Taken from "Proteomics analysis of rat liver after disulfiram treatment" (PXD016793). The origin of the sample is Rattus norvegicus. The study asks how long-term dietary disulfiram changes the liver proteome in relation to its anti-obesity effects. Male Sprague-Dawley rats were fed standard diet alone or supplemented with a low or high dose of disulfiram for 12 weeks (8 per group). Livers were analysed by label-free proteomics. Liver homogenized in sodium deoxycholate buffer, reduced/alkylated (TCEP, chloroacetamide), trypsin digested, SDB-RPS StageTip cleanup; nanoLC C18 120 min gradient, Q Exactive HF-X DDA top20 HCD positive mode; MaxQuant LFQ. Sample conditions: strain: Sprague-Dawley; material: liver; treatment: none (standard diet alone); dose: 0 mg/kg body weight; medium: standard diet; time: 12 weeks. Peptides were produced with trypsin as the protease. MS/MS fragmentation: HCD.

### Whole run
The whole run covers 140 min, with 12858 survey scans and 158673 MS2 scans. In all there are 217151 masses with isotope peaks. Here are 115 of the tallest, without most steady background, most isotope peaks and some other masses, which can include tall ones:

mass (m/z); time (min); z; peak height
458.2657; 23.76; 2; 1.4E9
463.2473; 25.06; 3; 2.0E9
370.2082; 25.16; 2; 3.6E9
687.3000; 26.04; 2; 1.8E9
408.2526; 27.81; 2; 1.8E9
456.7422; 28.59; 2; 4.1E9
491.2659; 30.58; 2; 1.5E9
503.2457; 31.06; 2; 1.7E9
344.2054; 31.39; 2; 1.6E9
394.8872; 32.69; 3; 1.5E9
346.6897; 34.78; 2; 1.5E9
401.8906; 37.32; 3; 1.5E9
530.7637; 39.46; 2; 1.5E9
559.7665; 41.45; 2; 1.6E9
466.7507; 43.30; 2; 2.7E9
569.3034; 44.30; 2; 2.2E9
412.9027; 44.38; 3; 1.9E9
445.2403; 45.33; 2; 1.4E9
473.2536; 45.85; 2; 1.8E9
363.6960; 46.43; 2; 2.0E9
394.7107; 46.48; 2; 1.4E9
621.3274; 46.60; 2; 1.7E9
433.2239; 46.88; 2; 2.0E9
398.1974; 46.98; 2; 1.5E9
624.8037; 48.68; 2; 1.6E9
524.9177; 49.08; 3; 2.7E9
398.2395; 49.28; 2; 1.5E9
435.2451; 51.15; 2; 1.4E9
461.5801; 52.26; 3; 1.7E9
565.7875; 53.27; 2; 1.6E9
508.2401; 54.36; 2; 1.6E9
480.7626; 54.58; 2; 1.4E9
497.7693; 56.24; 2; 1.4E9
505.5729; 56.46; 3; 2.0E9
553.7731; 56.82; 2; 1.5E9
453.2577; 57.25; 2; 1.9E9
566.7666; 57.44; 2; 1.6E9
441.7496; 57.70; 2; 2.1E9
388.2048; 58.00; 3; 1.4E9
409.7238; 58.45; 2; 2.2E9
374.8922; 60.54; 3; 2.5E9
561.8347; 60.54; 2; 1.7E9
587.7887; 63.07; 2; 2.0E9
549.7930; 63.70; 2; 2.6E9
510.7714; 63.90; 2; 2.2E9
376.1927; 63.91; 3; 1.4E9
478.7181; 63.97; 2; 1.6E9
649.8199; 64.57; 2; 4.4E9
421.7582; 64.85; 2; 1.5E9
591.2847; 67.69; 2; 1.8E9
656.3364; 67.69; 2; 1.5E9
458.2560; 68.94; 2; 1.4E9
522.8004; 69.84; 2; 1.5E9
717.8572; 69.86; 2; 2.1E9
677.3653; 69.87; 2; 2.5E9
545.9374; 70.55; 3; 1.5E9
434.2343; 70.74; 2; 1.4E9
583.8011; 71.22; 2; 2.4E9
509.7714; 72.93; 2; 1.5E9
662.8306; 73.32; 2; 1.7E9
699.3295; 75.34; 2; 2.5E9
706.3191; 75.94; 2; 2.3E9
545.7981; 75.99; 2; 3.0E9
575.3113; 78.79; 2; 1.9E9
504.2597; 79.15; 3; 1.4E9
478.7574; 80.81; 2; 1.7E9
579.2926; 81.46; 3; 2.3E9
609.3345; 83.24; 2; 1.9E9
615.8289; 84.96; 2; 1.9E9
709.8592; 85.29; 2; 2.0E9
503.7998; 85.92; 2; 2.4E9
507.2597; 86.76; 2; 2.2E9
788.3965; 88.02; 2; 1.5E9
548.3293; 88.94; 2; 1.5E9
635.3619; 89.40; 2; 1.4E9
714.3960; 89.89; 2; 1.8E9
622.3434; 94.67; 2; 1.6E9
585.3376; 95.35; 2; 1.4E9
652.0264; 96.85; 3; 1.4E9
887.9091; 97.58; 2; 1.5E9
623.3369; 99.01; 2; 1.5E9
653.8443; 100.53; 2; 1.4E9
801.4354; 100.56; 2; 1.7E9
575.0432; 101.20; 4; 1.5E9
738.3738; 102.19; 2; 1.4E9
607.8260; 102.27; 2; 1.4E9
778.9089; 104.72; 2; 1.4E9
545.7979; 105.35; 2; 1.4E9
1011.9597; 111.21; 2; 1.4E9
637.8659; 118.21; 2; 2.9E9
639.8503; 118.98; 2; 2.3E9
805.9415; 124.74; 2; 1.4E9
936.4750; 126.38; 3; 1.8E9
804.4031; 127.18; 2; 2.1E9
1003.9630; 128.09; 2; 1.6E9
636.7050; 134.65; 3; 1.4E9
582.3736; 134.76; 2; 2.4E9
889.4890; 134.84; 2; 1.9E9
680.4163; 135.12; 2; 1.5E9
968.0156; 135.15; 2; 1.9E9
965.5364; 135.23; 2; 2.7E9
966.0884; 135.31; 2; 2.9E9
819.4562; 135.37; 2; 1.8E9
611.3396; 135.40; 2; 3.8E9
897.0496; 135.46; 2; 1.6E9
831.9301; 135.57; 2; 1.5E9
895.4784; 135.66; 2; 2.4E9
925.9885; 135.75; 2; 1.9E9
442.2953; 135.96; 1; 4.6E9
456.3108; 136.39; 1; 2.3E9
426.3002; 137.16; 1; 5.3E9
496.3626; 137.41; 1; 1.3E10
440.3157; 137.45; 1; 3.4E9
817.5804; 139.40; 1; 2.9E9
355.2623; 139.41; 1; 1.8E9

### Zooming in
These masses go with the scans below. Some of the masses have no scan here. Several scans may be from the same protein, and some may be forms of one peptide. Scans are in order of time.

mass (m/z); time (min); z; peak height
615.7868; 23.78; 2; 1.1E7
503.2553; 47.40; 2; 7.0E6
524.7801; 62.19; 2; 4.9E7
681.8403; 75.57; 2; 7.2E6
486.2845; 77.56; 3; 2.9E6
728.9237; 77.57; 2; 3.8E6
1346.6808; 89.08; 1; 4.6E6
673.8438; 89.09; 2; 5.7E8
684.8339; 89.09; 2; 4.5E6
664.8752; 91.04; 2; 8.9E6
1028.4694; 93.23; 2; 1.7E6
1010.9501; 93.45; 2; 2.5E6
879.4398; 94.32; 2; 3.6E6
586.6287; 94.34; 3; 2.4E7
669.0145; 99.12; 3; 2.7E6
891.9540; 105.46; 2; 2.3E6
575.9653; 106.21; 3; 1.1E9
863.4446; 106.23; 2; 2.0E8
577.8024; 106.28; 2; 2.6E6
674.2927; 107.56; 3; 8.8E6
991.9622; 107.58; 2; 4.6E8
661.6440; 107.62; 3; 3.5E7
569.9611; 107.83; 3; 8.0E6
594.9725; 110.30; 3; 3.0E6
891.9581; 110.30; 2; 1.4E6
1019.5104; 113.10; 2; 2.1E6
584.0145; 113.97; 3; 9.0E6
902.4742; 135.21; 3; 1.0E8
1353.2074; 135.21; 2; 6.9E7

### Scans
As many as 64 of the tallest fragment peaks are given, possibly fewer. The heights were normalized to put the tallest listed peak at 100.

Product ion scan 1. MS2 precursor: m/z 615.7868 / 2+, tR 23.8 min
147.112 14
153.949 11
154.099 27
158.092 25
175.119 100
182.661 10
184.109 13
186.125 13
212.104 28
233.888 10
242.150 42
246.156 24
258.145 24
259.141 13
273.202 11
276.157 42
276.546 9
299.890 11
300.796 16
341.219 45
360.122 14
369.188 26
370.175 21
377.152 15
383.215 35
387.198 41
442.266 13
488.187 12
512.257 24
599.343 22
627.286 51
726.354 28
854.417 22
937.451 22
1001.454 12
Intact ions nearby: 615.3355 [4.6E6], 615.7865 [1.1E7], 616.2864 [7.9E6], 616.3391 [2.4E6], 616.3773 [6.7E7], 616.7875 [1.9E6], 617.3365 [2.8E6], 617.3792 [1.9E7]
Peak assignments:
175.119	y1 +R
246.156	y2 +A
383.215	y3 +H
512.257	y4 +E
627.286	y5 +D
726.354	y6 +V
854.417	y7 +Q
1001.454	y8 +M[+15.9949]
377.152	b3 +QTM[+15.9949]
158.092	y1-NH3
937.451	y8-CH4SO
212.104	b2-H2O
360.122	b3-NH3
488.187	b4-NH3
Interpretation: QTM[+15.9949]QVDEHAR
How sure: strong, 90%
Lower-ranked matches: none found
From: 3-ketoacyl-CoA thiolase, mitochondrial (Acaa2, P13437)

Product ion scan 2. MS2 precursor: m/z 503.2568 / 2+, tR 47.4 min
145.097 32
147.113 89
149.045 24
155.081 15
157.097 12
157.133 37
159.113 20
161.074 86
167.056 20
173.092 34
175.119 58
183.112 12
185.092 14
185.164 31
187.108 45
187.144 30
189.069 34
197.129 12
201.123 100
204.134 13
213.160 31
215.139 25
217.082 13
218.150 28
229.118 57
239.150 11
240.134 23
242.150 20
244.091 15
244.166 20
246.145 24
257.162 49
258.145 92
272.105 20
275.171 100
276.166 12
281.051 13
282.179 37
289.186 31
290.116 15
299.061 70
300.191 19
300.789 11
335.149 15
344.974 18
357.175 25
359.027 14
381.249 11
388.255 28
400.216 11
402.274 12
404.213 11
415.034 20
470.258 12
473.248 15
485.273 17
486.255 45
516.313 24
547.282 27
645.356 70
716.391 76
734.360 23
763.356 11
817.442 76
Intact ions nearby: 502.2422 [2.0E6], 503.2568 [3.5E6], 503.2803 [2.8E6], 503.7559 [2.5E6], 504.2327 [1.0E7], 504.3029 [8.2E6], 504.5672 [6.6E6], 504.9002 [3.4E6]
Peak assignments:
147.113	y1 +K
218.150	y2 +A
289.186	y3 +A
402.274	y4 +L
516.313	y5 +N
645.356	y6 +E
716.391	y7 +A
817.442	y8 +T
189.069	b2 +GM
290.116	b3 +T
201.123	y2-NH3
400.216	y8-H2O^2
272.105	b3-H2O
161.074	a2
357.175	int(ENL)
Interpretation: GMTAENLAAK
How sure: very strong, 99%
Lower-ranked matches: none found
From: 3-ketoacyl-CoA thiolase, mitochondrial (Acaa2, P13437)

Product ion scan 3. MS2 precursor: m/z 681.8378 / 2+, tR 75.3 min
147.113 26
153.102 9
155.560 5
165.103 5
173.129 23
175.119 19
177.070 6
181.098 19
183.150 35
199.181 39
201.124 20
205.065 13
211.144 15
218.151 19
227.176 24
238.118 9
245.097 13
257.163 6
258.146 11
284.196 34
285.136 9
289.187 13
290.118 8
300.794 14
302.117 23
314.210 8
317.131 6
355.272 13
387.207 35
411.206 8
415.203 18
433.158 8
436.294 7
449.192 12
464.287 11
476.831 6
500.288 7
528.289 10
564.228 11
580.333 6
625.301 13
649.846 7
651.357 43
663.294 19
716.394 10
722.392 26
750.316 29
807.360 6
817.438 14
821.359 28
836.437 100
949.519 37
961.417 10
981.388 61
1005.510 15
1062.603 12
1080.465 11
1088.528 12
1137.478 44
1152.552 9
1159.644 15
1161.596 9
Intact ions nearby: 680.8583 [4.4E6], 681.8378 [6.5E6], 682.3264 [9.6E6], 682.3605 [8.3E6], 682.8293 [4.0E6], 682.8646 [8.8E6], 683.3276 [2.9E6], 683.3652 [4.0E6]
Compared with scan 2, this peptide measures about 357.16 Da heavier. Shared peaks include scan 2's y1, y2, y3, y7 and y8.
Peak assignments:
147.113	y1 +K
218.151	y2 +A
289.187	y3 +A
716.394	y7
817.438	y8 +T
1005.510	y10 +GM
1152.552	y11 +M[+15.9949]
625.301	y12^2 +P
211.144	b2 +LP
415.203	b4 +M[+15.9949]G
961.417	b9
201.124	y2-NH3
183.150	a2
387.207	a4
649.846	precursor-CH4SO^2
Interpretation: LPM[+15.9949]GMTAENLAAK
How sure: strong, 90%
Lower-ranked matches: none found
From: 3-ketoacyl-CoA thiolase, mitochondrial (Acaa2, P13437)
Looks chimeric with: M[+15.9949]GPLINAPHLER (2+), giving y1 175.119, b2 205.065, b3 302.117, b5 528.289, y5 651.357, y6 722.392, y7 836.437, y8 949.519, y9 1062.603

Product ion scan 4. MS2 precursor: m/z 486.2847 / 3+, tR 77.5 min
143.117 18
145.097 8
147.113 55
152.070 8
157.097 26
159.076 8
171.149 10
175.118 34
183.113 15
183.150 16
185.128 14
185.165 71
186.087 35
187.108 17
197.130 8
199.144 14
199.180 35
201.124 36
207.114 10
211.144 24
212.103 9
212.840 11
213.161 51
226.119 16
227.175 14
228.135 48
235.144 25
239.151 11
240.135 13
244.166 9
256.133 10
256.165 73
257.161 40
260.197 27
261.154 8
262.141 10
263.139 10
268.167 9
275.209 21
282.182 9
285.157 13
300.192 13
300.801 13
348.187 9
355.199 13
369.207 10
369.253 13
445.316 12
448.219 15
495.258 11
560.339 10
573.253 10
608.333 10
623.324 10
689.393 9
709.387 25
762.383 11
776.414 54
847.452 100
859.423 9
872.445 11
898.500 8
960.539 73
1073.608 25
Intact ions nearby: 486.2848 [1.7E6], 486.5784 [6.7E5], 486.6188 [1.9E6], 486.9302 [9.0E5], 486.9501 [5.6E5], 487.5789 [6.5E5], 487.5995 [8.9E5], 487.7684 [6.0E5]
Peak assignments:
147.113	y1 +K
275.209	y2 +K
445.316	y4 +AV
560.339	y5 +D
689.393	y6 +E
776.414	y7 +S
847.452	y8 +A
960.539	y9 +I
1073.608	y10 +I
186.087	b3 +GAG
285.157	b4 +V
257.161	a4
228.135	int(AGV)
256.165	int(GVV)
369.253	int(GVVI)
Interpretation: GAGVVIIASEDAVKK
How sure: very strong, 99%
Lower-ranked matches: none found
From: 3-ketoacyl-CoA thiolase, mitochondrial (Acaa2, P13437)

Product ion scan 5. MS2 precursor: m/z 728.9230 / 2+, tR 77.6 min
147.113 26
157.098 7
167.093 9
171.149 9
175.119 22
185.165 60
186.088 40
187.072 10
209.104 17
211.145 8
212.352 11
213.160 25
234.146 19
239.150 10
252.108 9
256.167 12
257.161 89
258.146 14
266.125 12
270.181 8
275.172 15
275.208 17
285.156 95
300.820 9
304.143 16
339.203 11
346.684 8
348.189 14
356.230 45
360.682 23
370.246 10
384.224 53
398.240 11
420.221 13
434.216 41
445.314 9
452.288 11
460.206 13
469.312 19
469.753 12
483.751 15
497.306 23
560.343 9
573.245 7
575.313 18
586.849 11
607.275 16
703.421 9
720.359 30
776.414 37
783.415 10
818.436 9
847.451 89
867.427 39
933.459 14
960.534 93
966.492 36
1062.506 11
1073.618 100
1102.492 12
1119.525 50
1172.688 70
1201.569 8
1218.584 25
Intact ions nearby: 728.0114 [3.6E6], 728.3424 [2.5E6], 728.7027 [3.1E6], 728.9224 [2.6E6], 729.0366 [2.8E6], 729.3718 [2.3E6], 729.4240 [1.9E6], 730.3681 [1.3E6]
Same neutral mass as scan 4, in a different charge state and at about the same time. Recurring here: that scan's y1, y2, y4, y5, y7, y8, y9 and y10.
Peak assignments:
147.113	y1 +K
275.208	y2 +K
445.314	y4 +AV
560.343	y5 +D
776.414	y7 +SE
847.451	y8 +A
960.534	y9 +I
1073.618	y10 +I
1172.688	y11 +V
586.849	y11^2
186.088	b3 +GAG
285.156	b4 +V
384.224	b5 +V
497.306	b6 +I
257.161	a4
356.230	a5
469.312	a6
157.098	int(GV)
185.165	int(VI-CO)
187.072	int(DA)
213.160	int(VI)
256.167	int(GVV)
Interpretation: GAGVVIIASEDAVKK
How sure: very strong, 99%
Lower-ranked matches: none found
From: 3-ketoacyl-CoA thiolase, mitochondrial (Acaa2, P13437)

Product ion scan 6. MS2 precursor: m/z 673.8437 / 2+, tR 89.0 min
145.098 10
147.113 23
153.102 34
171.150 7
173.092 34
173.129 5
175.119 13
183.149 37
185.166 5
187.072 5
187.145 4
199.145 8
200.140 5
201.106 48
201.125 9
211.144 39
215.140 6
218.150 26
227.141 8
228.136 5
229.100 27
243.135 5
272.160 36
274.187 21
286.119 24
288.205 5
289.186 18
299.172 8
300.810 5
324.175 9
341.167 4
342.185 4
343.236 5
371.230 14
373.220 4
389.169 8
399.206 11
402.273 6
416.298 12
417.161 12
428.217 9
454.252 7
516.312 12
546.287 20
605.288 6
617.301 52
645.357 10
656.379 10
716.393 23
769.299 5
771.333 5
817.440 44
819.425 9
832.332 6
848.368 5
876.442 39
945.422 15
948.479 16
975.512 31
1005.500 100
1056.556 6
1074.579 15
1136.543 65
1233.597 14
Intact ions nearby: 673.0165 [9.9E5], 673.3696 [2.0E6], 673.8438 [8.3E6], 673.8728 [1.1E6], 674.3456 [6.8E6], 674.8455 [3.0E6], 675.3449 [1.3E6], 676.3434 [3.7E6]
Relative to scan 3, the neutral mass is about 15.99 Da lighter. Recurring here: scan 3's b2, y1, y2, y3, y7, y8 and y10. Moved by the same mass, divided by the ion's charge: scan 3's b4 to 399.206, b9 to 945.422, y11 to 1136.543, y12^2 to 617.301.
Peak assignments:
147.113	y1 +K
218.150	y2 +A
289.186	y3 +A
402.273	y4 +L
516.312	y5 +N
645.357	y6 +E
716.393	y7 +A
817.440	y8 +T
948.479	y9 +M
1005.500	y10 +G
1136.543	y11 +M
1233.597	y12 +P
617.301	y12^2
211.144	b2 +LP
342.185	b3 +M
399.206	b4 +G
945.422	b9
200.140	y2-H2O
201.125	y2-NH3
272.160	y3-NH3
324.175	b3-H2O
183.149	a2
201.106	int(PM-CO)
228.136	int(NL)
229.100	int(PM)
286.119	int(PMG)
299.172	int(NLA)
417.161	int(PMGM)
Interpretation: LPMGMTAENLAAK
How sure: very strong, 99%
Lower-ranked matches: none found
From: 3-ketoacyl-CoA thiolase, mitochondrial (Acaa2, P13437)
Looks chimeric with: TAVVVGTITDDVR (2+), giving b2 173.092, y1 175.119, y2 274.187, b4 371.230, y5 605.288, y7 819.425, y8 876.442, y9 975.512, y10 1074.579

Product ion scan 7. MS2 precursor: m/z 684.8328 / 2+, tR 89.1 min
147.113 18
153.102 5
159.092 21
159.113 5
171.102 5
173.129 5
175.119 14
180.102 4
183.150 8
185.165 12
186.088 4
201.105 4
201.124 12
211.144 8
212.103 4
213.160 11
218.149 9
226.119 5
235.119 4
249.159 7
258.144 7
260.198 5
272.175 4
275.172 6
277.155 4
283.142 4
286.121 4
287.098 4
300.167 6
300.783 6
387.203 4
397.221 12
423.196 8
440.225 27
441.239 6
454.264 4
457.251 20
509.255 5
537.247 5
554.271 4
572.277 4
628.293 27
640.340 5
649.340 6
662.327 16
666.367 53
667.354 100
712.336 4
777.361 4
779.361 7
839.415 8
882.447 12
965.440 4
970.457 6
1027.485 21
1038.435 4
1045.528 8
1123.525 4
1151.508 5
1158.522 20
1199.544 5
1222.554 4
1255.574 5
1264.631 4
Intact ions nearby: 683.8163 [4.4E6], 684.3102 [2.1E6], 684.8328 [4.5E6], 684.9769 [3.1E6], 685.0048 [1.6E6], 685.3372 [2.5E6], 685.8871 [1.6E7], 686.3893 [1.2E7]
Relative to scan 6, the neutral mass is about 21.98 Da heavier. Recurring here: scan 6's b2, y1 and y2. Moved by the same mass: scan 6's y8 to 839.415, y9 to 970.457, y10 to 1027.485, y11 to 1158.522, y12 to 1255.574.
Peak assignments:
147.113	y1 +K
218.149	y2 +A
839.415	y8
970.457	y9 +M
1027.485	y10 +G
1158.522	y11 +M
1255.574	y12 +P
628.293	y12^2
211.144	b2 +LP
1151.508	b11
1222.554	b12 +A
201.124	y2-NH3
183.150	a2
1123.525	a11
286.121	int(PMG)
Interpretation: LPMGMTAENLAAK with a sodium ion in place of a proton (+21.982 Da); the site is not settled
How sure: strong, 90%
Lower-ranked matches: none found
From: 3-ketoacyl-CoA thiolase, mitochondrial (Acaa2, P13437)

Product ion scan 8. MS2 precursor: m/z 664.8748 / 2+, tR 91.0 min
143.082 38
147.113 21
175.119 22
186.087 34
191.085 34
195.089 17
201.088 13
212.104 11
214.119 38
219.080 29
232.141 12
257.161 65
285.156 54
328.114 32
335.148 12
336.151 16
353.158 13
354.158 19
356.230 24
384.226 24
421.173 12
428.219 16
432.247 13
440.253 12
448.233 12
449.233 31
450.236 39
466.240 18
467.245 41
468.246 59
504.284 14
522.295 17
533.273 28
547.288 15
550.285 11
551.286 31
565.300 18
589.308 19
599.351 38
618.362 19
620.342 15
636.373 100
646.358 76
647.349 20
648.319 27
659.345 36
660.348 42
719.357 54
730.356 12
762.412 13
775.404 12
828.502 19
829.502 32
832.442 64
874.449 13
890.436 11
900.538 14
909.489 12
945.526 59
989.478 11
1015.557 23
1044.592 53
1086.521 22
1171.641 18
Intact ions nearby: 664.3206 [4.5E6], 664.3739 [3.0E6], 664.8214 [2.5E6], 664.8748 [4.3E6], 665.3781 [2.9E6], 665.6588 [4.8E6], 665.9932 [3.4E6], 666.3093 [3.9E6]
Against scan 5, this peptide measures about 128.10 Da lighter. The peaks in common include that scan's b3, b4, b5 and y1. Shifted by that mass: that scan's y5 to 432.247 (y4 here), y7 to 648.319 (y6 here), y8 to 719.357 (y7 here), y9 to 832.442 (y8 here), y10 to 945.526 (y9 here).
Peak assignments:
147.113	y1 +K
432.247	y4 +DAV
648.319	y6 +SE
719.357	y7 +A
832.442	y8 +I
945.526	y9 +I
1044.592	y10 +V
186.087	b3 +GAG
285.156	b4 +V
384.226	b5 +V
257.161	a4
356.230	a5
Interpretation: GAGVVIIASEDAVK
How sure: very strong, 99%
Lower-ranked matches: none found
From: 3-ketoacyl-CoA thiolase, mitochondrial (Acaa2, P13437)

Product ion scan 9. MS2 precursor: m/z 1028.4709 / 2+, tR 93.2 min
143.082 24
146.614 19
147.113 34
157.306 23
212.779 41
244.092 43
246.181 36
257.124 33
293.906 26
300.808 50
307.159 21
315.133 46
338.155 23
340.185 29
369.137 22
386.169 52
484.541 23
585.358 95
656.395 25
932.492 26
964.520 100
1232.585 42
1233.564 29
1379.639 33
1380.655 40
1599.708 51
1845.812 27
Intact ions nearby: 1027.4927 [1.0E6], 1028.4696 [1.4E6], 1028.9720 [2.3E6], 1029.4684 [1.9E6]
Peak assignments:
147.113	y1 +K
246.181	y2 +V
585.358	y5 +PIE
656.395	y6 +A
932.492	y8 +EM[+15.9949]
1232.585	y10 +NE[+57.0215]
1379.639	y11 +F
1599.708	y13 +GY
143.082	b2 +AA
257.124	b3 +N
386.169	b4 +E
369.137	b4-NH3
244.092	int(NE)
340.185	int(PIE)
Interpretation: AANEAGYFNE[+57.0215]EM[+15.9949]APIEVK
How sure: moderate, 65%
Lower-ranked matches: AANEAGYFNEE[+57.0215]M[+15.9949]APIEVK (very weak, 10%)
The site of the modification is ambiguous.
From: 3-ketoacyl-CoA thiolase, mitochondrial (Acaa2, P13437), if the peptide is right

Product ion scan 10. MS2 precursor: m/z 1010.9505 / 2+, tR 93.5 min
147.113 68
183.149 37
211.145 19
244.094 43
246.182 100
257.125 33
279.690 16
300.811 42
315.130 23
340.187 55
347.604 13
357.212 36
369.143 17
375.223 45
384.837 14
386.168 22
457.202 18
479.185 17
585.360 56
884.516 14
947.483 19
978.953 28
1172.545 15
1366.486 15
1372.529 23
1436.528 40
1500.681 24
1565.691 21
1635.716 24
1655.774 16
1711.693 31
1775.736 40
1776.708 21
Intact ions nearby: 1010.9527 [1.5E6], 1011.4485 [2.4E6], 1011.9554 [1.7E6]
Peak assignments:
147.113	y1 +K
246.182	y2 +V
375.223	y3 +E
585.360	y5 +PI
1635.716	y14
257.125	b3 +AAN
386.168	b4 +E
457.202	b5 +A
1436.528	b13
1775.736	b16 +PIE
357.212	y3-H2O
369.143	b4-NH3
978.953	precursor-CH4SO^2
183.149	int(PI-CO)
211.145	int(PI)
244.094	int(NE)
315.130	int(ANE)
340.187	int(PIE)
Interpretation: AANEAGYFNEEM[+15.9949]APIEVK plus a sodium ion in place of a proton (+21.982 Da), site not determined
How sure: weak, 40%
Lower-ranked matches: none found
From: 3-ketoacyl-CoA thiolase, mitochondrial (Acaa2, P13437), if the peptide is right

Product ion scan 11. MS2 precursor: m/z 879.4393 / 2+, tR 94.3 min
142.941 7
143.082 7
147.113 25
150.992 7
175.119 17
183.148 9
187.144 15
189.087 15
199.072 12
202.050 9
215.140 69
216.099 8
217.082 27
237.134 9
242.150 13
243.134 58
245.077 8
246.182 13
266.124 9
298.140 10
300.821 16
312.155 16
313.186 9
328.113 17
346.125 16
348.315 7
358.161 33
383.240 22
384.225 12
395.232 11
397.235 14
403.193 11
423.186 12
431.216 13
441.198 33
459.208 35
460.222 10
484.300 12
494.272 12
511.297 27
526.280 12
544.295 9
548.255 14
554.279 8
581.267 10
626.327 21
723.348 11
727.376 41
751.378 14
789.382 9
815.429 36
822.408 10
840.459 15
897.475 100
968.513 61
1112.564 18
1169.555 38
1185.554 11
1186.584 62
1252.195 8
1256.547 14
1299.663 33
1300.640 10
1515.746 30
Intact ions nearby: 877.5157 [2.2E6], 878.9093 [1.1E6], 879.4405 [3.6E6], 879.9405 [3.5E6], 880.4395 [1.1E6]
Peak assignments:
147.113	y1 +K
246.182	y2 +V
383.240	y3 +H
511.297	y4 +Q
626.327	y5 +D
727.376	y6 +T
840.459	y7 +L
897.475	y8 +G
968.513	y9 +A
1186.584	y10 +W[+31.9898]
1299.663	y11 +L
1515.746	y13 +DT
243.134	b2 +LE
358.161	b3 +D
459.208	b4 +T
494.272	y4-NH3
1169.555	y10-NH3
441.198	b4-H2O
554.279	b5-H2O
215.140	a2
431.216	a4
189.087	int(DT-CO)
199.072	int(DT-H2O)
217.082	int(DT)
237.134	int(HV)
242.150	int(AGL)
245.077	int(ED)
266.124	int(QH)
328.113	int(EDT-H2O)
346.125	int(EDT)
460.222	int(LW[+31.9898]AG)
Interpretation: LEDTLW[+31.9898]AGLTDQHVK
How sure: strong, 90%
Lower-ranked matches: none found
From: 3-ketoacyl-CoA thiolase, mitochondrial (Acaa2, P13437)

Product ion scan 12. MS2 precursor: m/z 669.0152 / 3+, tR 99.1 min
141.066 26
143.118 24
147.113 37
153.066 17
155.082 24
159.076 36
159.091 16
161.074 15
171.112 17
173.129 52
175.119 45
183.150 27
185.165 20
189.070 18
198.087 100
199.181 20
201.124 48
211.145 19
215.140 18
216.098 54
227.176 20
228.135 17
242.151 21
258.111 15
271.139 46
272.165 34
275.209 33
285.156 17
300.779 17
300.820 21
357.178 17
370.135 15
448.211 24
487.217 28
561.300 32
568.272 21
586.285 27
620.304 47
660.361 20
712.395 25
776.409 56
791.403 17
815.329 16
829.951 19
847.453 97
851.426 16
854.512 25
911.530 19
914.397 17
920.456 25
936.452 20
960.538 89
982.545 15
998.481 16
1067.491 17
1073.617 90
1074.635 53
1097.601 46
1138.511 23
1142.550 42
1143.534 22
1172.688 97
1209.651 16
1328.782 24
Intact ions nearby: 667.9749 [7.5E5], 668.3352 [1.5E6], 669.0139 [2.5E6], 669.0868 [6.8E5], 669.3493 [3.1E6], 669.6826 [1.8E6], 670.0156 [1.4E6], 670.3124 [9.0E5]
Against scan 4, this peptide measures about 548.19 Da heavier. Recurring here: scan 4's y1, y2, y7, y8, y9 and y10.
Peak assignments:
147.113	y1 +K
275.209	y2 +K
776.409	y7
847.453	y8 +A
960.538	y9 +I
1073.617	y10 +I
1172.688	y11 +V
1328.782	y13 +GV
829.951	y17^2
159.076	b2 +AS
216.098	b3 +G
141.066	b2-H2O
198.087	b3-H2O
815.329	b10-H2O
914.397	b11-H2O
143.118	int(AV-CO)
161.074	int(GM-CO)
171.112	int(AV)
189.070	int(GM)
199.181	int(II-CO)
227.176	int(II)
228.135	int(AGV)
285.156	int(GAGV)
Interpretation: ASGMSDGAGVVIIASEDAVKK
How sure: very strong, 99%
Lower-ranked matches: none found
From: 3-ketoacyl-CoA thiolase, mitochondrial (Acaa2, P13437)

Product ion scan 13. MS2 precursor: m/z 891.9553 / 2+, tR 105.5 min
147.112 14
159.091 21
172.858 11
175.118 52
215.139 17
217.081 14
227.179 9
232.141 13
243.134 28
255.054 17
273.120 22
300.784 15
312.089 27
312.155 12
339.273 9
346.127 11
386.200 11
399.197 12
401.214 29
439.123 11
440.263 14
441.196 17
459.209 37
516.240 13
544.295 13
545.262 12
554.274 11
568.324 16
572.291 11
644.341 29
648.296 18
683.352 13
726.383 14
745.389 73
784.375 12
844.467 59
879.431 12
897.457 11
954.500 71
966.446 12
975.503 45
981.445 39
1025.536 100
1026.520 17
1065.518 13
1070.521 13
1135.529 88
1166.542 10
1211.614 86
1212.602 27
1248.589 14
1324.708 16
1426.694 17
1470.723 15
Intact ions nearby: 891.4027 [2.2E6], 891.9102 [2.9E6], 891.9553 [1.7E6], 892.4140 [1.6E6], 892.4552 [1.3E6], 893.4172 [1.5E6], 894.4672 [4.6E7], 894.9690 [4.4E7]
Against scan 11, this peptide measures about 25.03 Da heavier. Shared peaks include scan 11's b2, b4 and y1. Shifted by that mass: scan 11's y10 to 1211.614, y11 to 1324.708.
Peak assignments:
147.112	y1 +K
440.263	y3 +H[+57.0215]V
568.324	y4 +Q
683.352	y5 +D
954.500	y8 +GLT
1025.536	y9 +A
1211.614	y10 +W
1324.708	y11 +L
243.134	b2 +LE
459.209	b4 +DT
572.291	b5 +L
441.196	b4-H2O
554.274	b5-H2O
215.139	a2
544.295	a5
346.127	int(EDT)
159.091	Imm-W
Interpretation: LEDTLWAGLTDQH[+57.0215]VK
How sure: moderate, 75%
Lower-ranked matches: none found
From: 3-ketoacyl-CoA thiolase, mitochondrial (Acaa2, P13437), if the peptide is right

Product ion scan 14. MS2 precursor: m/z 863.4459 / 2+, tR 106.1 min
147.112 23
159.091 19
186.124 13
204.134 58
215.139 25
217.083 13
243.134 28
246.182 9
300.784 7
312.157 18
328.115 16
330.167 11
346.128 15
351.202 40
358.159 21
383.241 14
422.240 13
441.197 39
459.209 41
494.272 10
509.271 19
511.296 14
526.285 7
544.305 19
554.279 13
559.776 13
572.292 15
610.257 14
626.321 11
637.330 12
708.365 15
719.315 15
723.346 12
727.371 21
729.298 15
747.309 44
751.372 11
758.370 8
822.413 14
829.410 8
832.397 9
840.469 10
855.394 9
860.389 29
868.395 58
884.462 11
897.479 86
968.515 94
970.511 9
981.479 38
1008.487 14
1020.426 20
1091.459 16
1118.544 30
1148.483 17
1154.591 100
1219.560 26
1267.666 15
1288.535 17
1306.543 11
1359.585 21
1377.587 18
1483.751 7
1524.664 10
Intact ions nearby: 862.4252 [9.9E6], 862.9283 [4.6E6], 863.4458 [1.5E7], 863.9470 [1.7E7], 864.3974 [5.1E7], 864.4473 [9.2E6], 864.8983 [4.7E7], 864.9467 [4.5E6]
Compared with scan 11, the neutral mass is about 31.99 Da lighter. Shared peaks include scan 11's y1, y2, y3, y4, y5, y6, y8 and y9. Shifted by that mass: scan 11's y10 to 1154.591, y11 to 1267.666, y13 to 1483.751.
Peak assignments:
147.112	y1 +K
246.182	y2 +V
383.241	y3 +H
511.296	y4 +Q
626.321	y5 +D
727.371	y6 +T
897.479	y8 +GL
968.515	y9 +A
1154.591	y10 +W
1267.666	y11 +L
1483.751	y13 +DT
243.134	b2 +LE
358.159	b3 +D
459.209	b4 +T
572.292	b5 +L
758.370	b6 +W
829.410	b7 +A
494.272	y4-NH3
441.197	b4-H2O
554.279	b5-H2O
215.139	a2
330.167	a3
217.083	int(DT)
159.091	Imm-W
Interpretation: LEDTLWAGLTDQHVK
How sure: very strong, 99%
Lower-ranked matches: none found
From: 3-ketoacyl-CoA thiolase, mitochondrial (Acaa2, P13437)

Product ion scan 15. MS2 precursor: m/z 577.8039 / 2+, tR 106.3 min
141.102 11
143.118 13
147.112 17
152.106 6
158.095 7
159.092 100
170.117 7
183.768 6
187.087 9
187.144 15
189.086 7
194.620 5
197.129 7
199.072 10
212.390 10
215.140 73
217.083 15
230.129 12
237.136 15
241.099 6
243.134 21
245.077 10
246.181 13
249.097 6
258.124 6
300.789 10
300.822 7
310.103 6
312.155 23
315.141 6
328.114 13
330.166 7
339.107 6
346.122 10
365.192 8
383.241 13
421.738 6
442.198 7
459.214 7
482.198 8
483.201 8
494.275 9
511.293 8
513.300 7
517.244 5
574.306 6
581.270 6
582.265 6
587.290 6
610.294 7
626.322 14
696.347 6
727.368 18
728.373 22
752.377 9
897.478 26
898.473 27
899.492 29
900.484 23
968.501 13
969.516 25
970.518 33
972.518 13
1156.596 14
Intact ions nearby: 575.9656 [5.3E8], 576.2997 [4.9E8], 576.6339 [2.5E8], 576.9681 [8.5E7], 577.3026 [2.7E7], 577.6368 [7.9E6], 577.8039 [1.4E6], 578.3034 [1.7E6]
Relative to scan 14, this peptide measures about 571.28 Da lighter. Recurring here: that scan's y1, y2, y3, y4, y5, y6, y8 and y9. Shifted by that mass: that scan's b7 to 258.124 (b2 here).
Peak assignments:
147.112	y1 +K
246.181	y2 +V
383.241	y3 +H
511.293	y4 +Q
626.322	y5 +D
727.368	y6 +T
897.478	y8 +GL
968.501	y9 +A
258.124	b2 +WA
315.141	b3 +G
494.275	y4-NH3
230.129	a2
312.155	int(LTD-H2O)
330.166	int(LTD)
365.192	int(QHV)
482.198	int(TDQH)
159.092	Imm-W
898.473	y8 M+1
Interpretation: WAGLTDQHVK
How sure: very strong, 99%
Lower-ranked matches: none found
From: 3-ketoacyl-CoA thiolase, mitochondrial (Acaa2, P13437)

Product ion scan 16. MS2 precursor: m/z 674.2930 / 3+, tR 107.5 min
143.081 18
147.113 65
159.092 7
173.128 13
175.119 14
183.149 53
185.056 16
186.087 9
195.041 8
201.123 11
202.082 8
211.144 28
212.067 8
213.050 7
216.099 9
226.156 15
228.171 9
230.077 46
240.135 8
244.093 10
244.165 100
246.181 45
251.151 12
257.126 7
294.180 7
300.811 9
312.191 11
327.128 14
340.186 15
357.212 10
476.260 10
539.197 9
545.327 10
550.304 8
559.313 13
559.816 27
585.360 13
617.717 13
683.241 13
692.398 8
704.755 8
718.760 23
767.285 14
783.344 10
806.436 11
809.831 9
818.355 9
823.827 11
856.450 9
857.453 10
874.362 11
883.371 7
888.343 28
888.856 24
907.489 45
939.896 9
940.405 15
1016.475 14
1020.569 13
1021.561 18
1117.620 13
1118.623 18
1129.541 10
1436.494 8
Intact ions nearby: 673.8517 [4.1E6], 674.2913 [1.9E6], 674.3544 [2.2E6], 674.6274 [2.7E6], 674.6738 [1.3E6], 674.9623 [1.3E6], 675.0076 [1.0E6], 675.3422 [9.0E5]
Peak assignments:
147.113	y1 +K
246.181	y2 +V
585.360	y5 +PIE
818.355	y14^2
939.896	y16^2 +NE
143.081	b2 +AA
257.126	b3 +N
228.171	y2-H2O
357.212	y3-H2O
874.362	y15-NH3^2
940.405	y16^2 M+1
Interpretation: AANEAGYFNEEMAPIEVK, carrying a calcium ion in place of two protons (+37.947 Da) at an undetermined site
How sure: weak, 40%
Lower-ranked matches: none found
From: 3-ketoacyl-CoA thiolase, mitochondrial (Acaa2, P13437), if the peptide is right

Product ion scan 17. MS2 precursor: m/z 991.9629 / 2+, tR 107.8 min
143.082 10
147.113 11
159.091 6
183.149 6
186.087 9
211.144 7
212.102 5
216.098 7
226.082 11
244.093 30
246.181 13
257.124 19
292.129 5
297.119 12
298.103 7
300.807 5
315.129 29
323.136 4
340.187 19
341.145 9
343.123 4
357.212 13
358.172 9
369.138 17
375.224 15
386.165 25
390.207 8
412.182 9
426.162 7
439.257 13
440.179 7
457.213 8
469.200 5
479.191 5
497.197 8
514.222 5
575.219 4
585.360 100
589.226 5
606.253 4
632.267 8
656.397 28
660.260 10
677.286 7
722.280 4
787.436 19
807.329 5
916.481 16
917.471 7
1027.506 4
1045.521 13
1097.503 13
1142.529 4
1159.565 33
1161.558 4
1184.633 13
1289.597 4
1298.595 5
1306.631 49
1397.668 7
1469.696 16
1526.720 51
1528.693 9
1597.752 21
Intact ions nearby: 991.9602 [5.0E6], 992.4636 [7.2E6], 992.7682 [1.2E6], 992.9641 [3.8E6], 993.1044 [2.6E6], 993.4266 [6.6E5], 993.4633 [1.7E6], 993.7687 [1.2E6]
Peak assignments:
147.113	y1 +K
246.181	y2 +V
375.224	y3 +E
585.360	y5 +PI
656.397	y6 +A
787.436	y7 +M
916.481	y8 +E
1045.521	y9 +E
1159.565	y10 +N
1306.631	y11 +F
1469.696	y12 +Y
1526.720	y13 +G
1597.752	y14 +A
143.082	b2 +AA
257.124	b3 +N
386.165	b4 +E
514.222	b6 +AG
677.286	b7 +Y
357.212	y3-H2O
1027.506	y9-H2O
1142.529	y10-NH3
1289.597	y11-NH3
369.138	b4-NH3
440.179	b5-NH3
497.197	b6-NH3
660.260	b7-NH3
807.329	b8-NH3
358.172	a4
183.149	int(PI-CO)
186.087	int(AN)
211.144	int(PI)
216.098	int(NE-CO)
226.082	int(NE-H2O)
244.093	int(NE)
292.129	int(AGY)
297.119	int(ANE-H2O)
315.129	int(ANE)
340.187	int(PIE)
439.257	int(PIEV)
Interpretation: AANEAGYFNEEMAPIEVK
How sure: very strong, 99%
Lower-ranked matches: none found
From: 3-ketoacyl-CoA thiolase, mitochondrial (Acaa2, P13437)

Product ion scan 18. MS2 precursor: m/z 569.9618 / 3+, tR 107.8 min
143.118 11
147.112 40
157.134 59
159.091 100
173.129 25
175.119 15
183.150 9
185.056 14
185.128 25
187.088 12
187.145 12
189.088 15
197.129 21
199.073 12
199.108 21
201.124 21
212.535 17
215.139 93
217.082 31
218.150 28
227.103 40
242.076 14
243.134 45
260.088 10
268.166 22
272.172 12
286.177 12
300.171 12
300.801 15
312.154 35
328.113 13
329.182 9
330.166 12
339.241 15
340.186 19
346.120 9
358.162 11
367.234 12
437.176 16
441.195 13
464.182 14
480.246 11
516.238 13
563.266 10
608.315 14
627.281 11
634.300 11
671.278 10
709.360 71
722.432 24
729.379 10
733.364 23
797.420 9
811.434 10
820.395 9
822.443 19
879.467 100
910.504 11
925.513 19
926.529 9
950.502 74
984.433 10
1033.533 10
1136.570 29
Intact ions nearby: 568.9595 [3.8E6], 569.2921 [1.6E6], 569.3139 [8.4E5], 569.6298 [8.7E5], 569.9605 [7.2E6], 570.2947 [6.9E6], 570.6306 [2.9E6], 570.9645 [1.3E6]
Compared with scan 14, the neutral mass is about 18.01 Da lighter. The peaks in common include that scan's b2, b3 and y1. Moved by the same mass: that scan's y5 to 608.315, y6 to 709.360, y8 to 879.467, y9 to 950.502, y10 to 1136.570.
Peak assignments:
147.112	y1 +K
608.315	y5
709.360	y6 +T
822.443	y7 +L
879.467	y8 +G
950.502	y9 +A
1136.570	y10 +W
733.364	y13^2 +DTL
243.134	b2 +LE
358.162	b3 +D
441.195	b4-H2O
215.139	a2
330.166	a3
189.088	int(DT-CO)
199.073	int(TD[-18.0106])
217.082	int(DT)
272.172	int(LW-CO)
300.171	int(LW)
312.154	int(LTD[-18.0106])
328.113	int(EDT-H2O)
346.120	int(EDT)
159.091	Imm-W
Interpretation: LEDTLWAGLTD[-18.0106]QHVK
How sure: moderate, 80%
Lower-ranked matches: none found
From: 3-ketoacyl-CoA thiolase, mitochondrial (Acaa2, P13437), if the peptide is right

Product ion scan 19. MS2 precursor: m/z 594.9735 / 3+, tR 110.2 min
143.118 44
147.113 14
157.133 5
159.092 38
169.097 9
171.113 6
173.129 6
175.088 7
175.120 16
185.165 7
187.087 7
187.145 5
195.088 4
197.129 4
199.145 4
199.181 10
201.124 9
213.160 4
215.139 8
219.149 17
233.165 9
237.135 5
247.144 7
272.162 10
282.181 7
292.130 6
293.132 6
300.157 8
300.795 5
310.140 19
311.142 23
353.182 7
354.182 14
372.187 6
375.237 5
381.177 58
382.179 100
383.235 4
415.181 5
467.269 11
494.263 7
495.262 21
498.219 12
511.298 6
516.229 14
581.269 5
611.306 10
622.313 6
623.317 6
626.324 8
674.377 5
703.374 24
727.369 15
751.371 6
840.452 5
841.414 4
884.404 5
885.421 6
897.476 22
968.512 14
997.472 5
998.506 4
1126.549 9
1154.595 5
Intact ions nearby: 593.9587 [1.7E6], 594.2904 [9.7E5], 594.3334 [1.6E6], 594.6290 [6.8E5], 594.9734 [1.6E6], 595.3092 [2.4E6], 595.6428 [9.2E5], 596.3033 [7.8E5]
Compared with scan 14, the neutral mass is about 57.02 Da heavier. Shared peaks include scan 14's y1, y3, y4, y5, y6, y8, y9 and y10. Shifted by that mass: scan 14's b2 to 300.157, b3 to 415.181, b4 to 516.229.
Peak assignments:
147.113	y1 +K
383.235	y3 +HV
511.298	y4 +Q
626.324	y5 +D
727.369	y6 +T
840.452	y7 +L
897.476	y8 +G
968.512	y9 +A
1154.595	y10 +W
171.113	b1 +[+57.0215]-L
300.157	b2 +E
415.181	b3 +D
516.229	b4 +T
494.263	y4-NH3
498.219	b4-H2O
611.306	b5-H2O
143.118	a1
272.162	a2
159.092	Imm-W
Interpretation: [+57.0215]-LEDTLWAGLTDQHVK
How sure: strong, 85%
Lower-ranked matches: none found
From: 3-ketoacyl-CoA thiolase, mitochondrial (Acaa2, P13437)

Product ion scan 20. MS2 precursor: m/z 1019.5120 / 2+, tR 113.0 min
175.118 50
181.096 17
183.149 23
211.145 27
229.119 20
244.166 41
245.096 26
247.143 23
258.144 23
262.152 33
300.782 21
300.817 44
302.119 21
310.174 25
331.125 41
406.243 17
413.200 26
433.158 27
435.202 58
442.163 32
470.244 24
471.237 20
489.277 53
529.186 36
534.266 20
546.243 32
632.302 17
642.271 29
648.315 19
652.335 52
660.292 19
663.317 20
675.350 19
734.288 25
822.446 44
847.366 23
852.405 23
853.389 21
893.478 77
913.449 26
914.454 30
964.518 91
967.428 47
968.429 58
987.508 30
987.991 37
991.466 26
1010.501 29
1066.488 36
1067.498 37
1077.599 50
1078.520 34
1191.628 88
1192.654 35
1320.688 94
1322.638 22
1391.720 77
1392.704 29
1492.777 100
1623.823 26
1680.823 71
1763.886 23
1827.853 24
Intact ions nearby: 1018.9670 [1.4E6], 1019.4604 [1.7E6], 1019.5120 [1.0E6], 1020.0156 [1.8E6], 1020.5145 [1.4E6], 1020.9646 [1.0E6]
Against scan 3, this peptide measures about 675.35 Da heavier. The peaks in common include that scan's b2. Shifted by that mass: that scan's y1 to 822.446 (y6 here), y3 to 964.518 (y8 here), y7 to 1391.720 (y12 here), y8 to 1492.777 (y13 here), y10 to 1680.823 (y15 here).
Peak assignments:
175.118	y1 +R
262.152	y2 +S
489.277	y4 +NI
652.335	y5 +Y
822.446	y6 +K[+42.0106]
893.478	y7 +A
964.518	y8 +A
1077.599	y9 +L
1191.628	y10 +N
1320.688	y11 +E
1391.720	y12 +A
1492.777	y13 +T
1623.823	y14 +M
1680.823	y15 +G
1827.853	y16 +M[+15.9949]
914.454	y16^2
211.145	b2 +LP
546.243	b5 +M[+15.9949]GM
847.366	b8 +TAE
183.149	a2
987.508	precursor-CH4SO^2
1010.501	precursor-H2O^2
245.096	int(PM[+15.9949])
433.158	int(PM[+15.9949]GM)
Interpretation: LPM[+15.9949]GMTAENLAAK[+42.0106]YNISR
How sure: strong, 85%
Lower-ranked matches: LPMGM[+15.9949]TAENLAAK[+42.0106]YNISR (very weak, 5%)
The site of the modification is ambiguous.
From: 3-ketoacyl-CoA thiolase, mitochondrial (Acaa2, P13437)

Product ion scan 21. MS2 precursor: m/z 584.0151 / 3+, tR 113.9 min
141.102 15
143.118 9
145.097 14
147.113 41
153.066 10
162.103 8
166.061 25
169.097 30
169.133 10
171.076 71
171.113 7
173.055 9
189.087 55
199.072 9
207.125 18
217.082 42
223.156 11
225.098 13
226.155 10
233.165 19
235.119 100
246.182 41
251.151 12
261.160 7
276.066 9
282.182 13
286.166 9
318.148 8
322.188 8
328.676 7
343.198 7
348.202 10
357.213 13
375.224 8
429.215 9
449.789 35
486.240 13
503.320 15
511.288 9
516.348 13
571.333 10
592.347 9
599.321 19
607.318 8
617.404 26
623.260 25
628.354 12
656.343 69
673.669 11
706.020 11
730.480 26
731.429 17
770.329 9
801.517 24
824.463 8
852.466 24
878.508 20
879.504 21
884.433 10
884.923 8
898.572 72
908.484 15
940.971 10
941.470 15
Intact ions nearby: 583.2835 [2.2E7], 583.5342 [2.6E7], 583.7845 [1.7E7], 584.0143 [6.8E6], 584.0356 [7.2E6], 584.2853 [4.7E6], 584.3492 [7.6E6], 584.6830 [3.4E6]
Peak assignments:
147.113	y1 +K
516.348	y5
617.404	y6 +T
730.480	y7 +I
801.517	y8 +A
898.572	y9 +P
449.789	y9^2
169.097	b2 +PA
282.182	b3 +I
429.215	b4 +M[+15.9949]
486.240	b5 +G
599.321	b6 +I
656.343	b7 +G
852.466	b9 +PV
592.347	b7-CH4SO
141.102	a2
824.463	a9
318.148	int(IM[+15.9949]G)
343.198	int(AITG)
511.288	int(PAITGA)
Interpretation: PAIM[+15.9949]GIGPVPAITGALKK
How sure: very strong, 99%
Lower-ranked matches: none found
From: 3-ketoacyl-CoA thiolase, mitochondrial (Acaa2, P13437)

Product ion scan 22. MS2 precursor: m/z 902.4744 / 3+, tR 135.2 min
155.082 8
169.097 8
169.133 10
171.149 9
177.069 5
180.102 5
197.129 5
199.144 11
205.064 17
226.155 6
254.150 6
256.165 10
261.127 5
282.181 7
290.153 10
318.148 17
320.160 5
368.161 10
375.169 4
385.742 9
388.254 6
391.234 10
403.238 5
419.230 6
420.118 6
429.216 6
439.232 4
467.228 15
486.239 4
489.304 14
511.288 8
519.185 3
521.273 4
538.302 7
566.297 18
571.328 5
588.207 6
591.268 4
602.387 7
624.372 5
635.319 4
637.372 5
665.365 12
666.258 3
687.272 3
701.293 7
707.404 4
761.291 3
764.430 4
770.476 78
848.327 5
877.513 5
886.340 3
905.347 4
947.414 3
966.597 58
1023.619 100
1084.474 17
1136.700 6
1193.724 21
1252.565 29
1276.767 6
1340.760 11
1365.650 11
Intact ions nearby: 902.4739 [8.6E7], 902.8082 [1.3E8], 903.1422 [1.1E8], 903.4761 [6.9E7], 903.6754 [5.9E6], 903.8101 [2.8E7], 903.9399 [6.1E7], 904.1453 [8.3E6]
Peak assignments:
388.254	y4
489.304	y5 +T
602.387	y6 +I
770.476	y8 +PA
385.742	y8^2
966.597	y10 +PV
1023.619	y11 +G
1136.700	y12 +I
1193.724	y13 +G
1340.760	y14 +M[+15.9949]
199.144	b2 +VV
256.165	b3 +G
419.230	b4 +Y
566.297	b5 +F
665.365	b6 +V
1084.474	b10
1252.565	b12 +PA
1365.650	b13 +I
1276.767	y14-CH4SO
171.149	a2
391.234	a4
538.302	a5
637.372	a6
155.082	int(GP)
169.097	int(PA)
169.133	int(PV-CO)
177.069	int(M[+15.9949]G-CO)
197.129	int(PV)
205.064	int(M[+15.9949]G)
254.150	int(GPV)
261.127	int(IM[+15.9949])
282.181	int(PAI)
318.148	int(IM[+15.9949]G)
320.160	int(VGY)
368.161	int(GYF)
375.169	int(M[+15.9949]GIG)
420.118	int(SGC[+57.0215]D)
429.216	int(PAIM[+15.9949])
467.228	int(VGYF)
486.239	int(PAIM[+15.9949]G)
511.288	int(PAITGA)
Interpretation: VVGYFVSGC[+57.0215]DPAIM[+15.9949]GIGPVPAITGALK
How sure: very strong, 99%
Lower-ranked matches: none found
From: 3-ketoacyl-CoA thiolase, mitochondrial (Acaa2, P13437)

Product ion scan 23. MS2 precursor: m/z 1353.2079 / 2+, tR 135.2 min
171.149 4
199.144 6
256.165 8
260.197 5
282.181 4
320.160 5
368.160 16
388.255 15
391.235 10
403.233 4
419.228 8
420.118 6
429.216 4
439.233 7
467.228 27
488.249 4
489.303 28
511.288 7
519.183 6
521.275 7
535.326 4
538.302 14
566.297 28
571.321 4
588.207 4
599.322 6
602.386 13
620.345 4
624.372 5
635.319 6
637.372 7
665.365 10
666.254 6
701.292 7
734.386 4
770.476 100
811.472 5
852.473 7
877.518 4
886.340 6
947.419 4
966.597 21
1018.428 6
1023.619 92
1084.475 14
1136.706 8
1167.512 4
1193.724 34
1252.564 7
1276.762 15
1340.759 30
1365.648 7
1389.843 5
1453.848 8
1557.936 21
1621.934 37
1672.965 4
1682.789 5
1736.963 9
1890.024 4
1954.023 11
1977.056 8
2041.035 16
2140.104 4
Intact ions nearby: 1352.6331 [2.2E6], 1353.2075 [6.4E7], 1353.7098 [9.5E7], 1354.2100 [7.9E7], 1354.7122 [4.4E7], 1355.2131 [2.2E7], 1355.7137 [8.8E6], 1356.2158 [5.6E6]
The same neutral mass as scan 22, at another charge and at about the same time. The peaks in common include scan 22's y5, y6, y8, y10, y11, y12, y13 and y14.
Peak assignments:
260.197	y2 +LK
388.255	y4 +GA
489.303	y5 +T
602.386	y6 +I
770.476	y8 +PA
966.597	y10 +PV
1023.619	y11 +G
1136.706	y12 +I
1193.724	y13 +G
1340.759	y14 +M[+15.9949]
1453.848	y15 +I
1621.934	y17 +PA
811.472	y17^2
1736.963	y18 +D
1954.023	y20 +GC[+57.0215]
2041.035	y21 +S
2140.104	y22 +V
199.144	b2 +VV
256.165	b3 +G
419.228	b4 +Y
566.297	b5 +F
665.365	b6 +V
1084.475	b10
1252.564	b12 +PA
1365.648	b13 +I
1682.789	b16 +M[+15.9949]GI
1276.762	y14-CH4SO
1389.843	y15-CH4SO
1557.936	y17-CH4SO
1672.965	y18-CH4SO
1890.024	y20-CH4SO
1977.056	y21-CH4SO
734.386	b7-H2O
171.149	a2
391.235	a4
538.302	a5
637.372	a6
282.181	int(PAI)
320.160	int(VGY)
368.160	int(GYF)
420.118	int(SGC[+57.0215]D)
429.216	int(PAIM[+15.9949])
467.228	int(VGYF)
511.288	int(PAITGA)
599.322	int(PAIM[+15.9949]GI)
Interpretation: VVGYFVSGC[+57.0215]DPAIM[+15.9949]GIGPVPAITGALK
How sure: very strong, 99%
Lower-ranked matches: none found
From: 3-ketoacyl-CoA thiolase, mitochondrial (Acaa2, P13437)

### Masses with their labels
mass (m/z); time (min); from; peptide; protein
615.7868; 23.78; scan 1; QTM[+15.9949]QVDEHAR; Acaa2
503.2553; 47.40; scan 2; GMTAENLAAK; Acaa2
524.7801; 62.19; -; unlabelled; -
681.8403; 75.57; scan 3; LPM[+15.9949]GMTAENLAAK; Acaa2
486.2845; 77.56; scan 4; GAGVVIIASEDAVKK; Acaa2
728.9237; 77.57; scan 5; GAGVVIIASEDAVKK; Acaa2
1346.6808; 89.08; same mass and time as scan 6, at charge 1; LPMGMTAENLAAK; Acaa2
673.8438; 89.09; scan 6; LPMGMTAENLAAK; Acaa2
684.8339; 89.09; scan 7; LPMGMTAENLAAK, carrying a sodium ion in place of a proton (+21.982 Da) at an undetermined site; Acaa2
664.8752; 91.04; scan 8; GAGVVIIASEDAVK; Acaa2
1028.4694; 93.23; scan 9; AANEAGYFNE[+57.0215]EM[+15.9949]APIEVK (uncertain); Acaa2, if the peptide is right
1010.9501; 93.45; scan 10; AANEAGYFNEEM[+15.9949]APIEVK with a sodium ion in place of a proton (+21.982 Da); the site is not settled (only a guess); Acaa2, if the peptide is right
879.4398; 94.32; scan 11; LEDTLW[+31.9898]AGLTDQHVK; Acaa2
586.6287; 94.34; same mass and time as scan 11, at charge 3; LEDTLW[+31.9898]AGLTDQHVK; Acaa2
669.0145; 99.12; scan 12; ASGMSDGAGVVIIASEDAVKK; Acaa2
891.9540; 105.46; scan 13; LEDTLWAGLTDQH[+57.0215]VK (uncertain); Acaa2, if the peptide is right
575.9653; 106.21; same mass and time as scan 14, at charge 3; LEDTLWAGLTDQHVK; Acaa2
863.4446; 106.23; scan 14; LEDTLWAGLTDQHVK; Acaa2
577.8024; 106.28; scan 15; WAGLTDQHVK; Acaa2
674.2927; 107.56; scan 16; AANEAGYFNEEMAPIEVK with a calcium ion in place of two protons (+37.947 Da); the site is not settled (only a guess); Acaa2, if the peptide is right
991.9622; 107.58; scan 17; AANEAGYFNEEMAPIEVK; Acaa2
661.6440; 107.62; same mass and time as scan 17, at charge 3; AANEAGYFNEEMAPIEVK; Acaa2
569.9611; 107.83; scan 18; LEDTLWAGLTD[-18.0106]QHVK (uncertain); Acaa2, if the peptide is right
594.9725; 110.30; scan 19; [+57.0215]-LEDTLWAGLTDQHVK; Acaa2
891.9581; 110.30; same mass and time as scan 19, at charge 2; [+57.0215]-LEDTLWAGLTDQHVK; Acaa2
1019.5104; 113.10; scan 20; LPM[+15.9949]GMTAENLAAK[+42.0106]YNISR (site uncertain); Acaa2
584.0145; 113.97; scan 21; PAIM[+15.9949]GIGPVPAITGALKK; Acaa2
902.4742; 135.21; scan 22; VVGYFVSGC[+57.0215]DPAIM[+15.9949]GIGPVPAITGALK; Acaa2
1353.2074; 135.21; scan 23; VVGYFVSGC[+57.0215]DPAIM[+15.9949]GIGPVPAITGALK; Acaa2

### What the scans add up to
- Scans 1, 2, 3, 4, 5, 6, 7, 8, 11, 12, 14, 15, 17, 19, 20, 21, 22 and 23: 12 peptides of 3-ketoacyl-CoA thiolase, mitochondrial (Acaa2, P13437). These scans cover residues 144-176, 192-209, 215-224, 250-270 and 279-306 of its 397 residues. Scans 9, 10, 13, 16 and 18 may belong here too.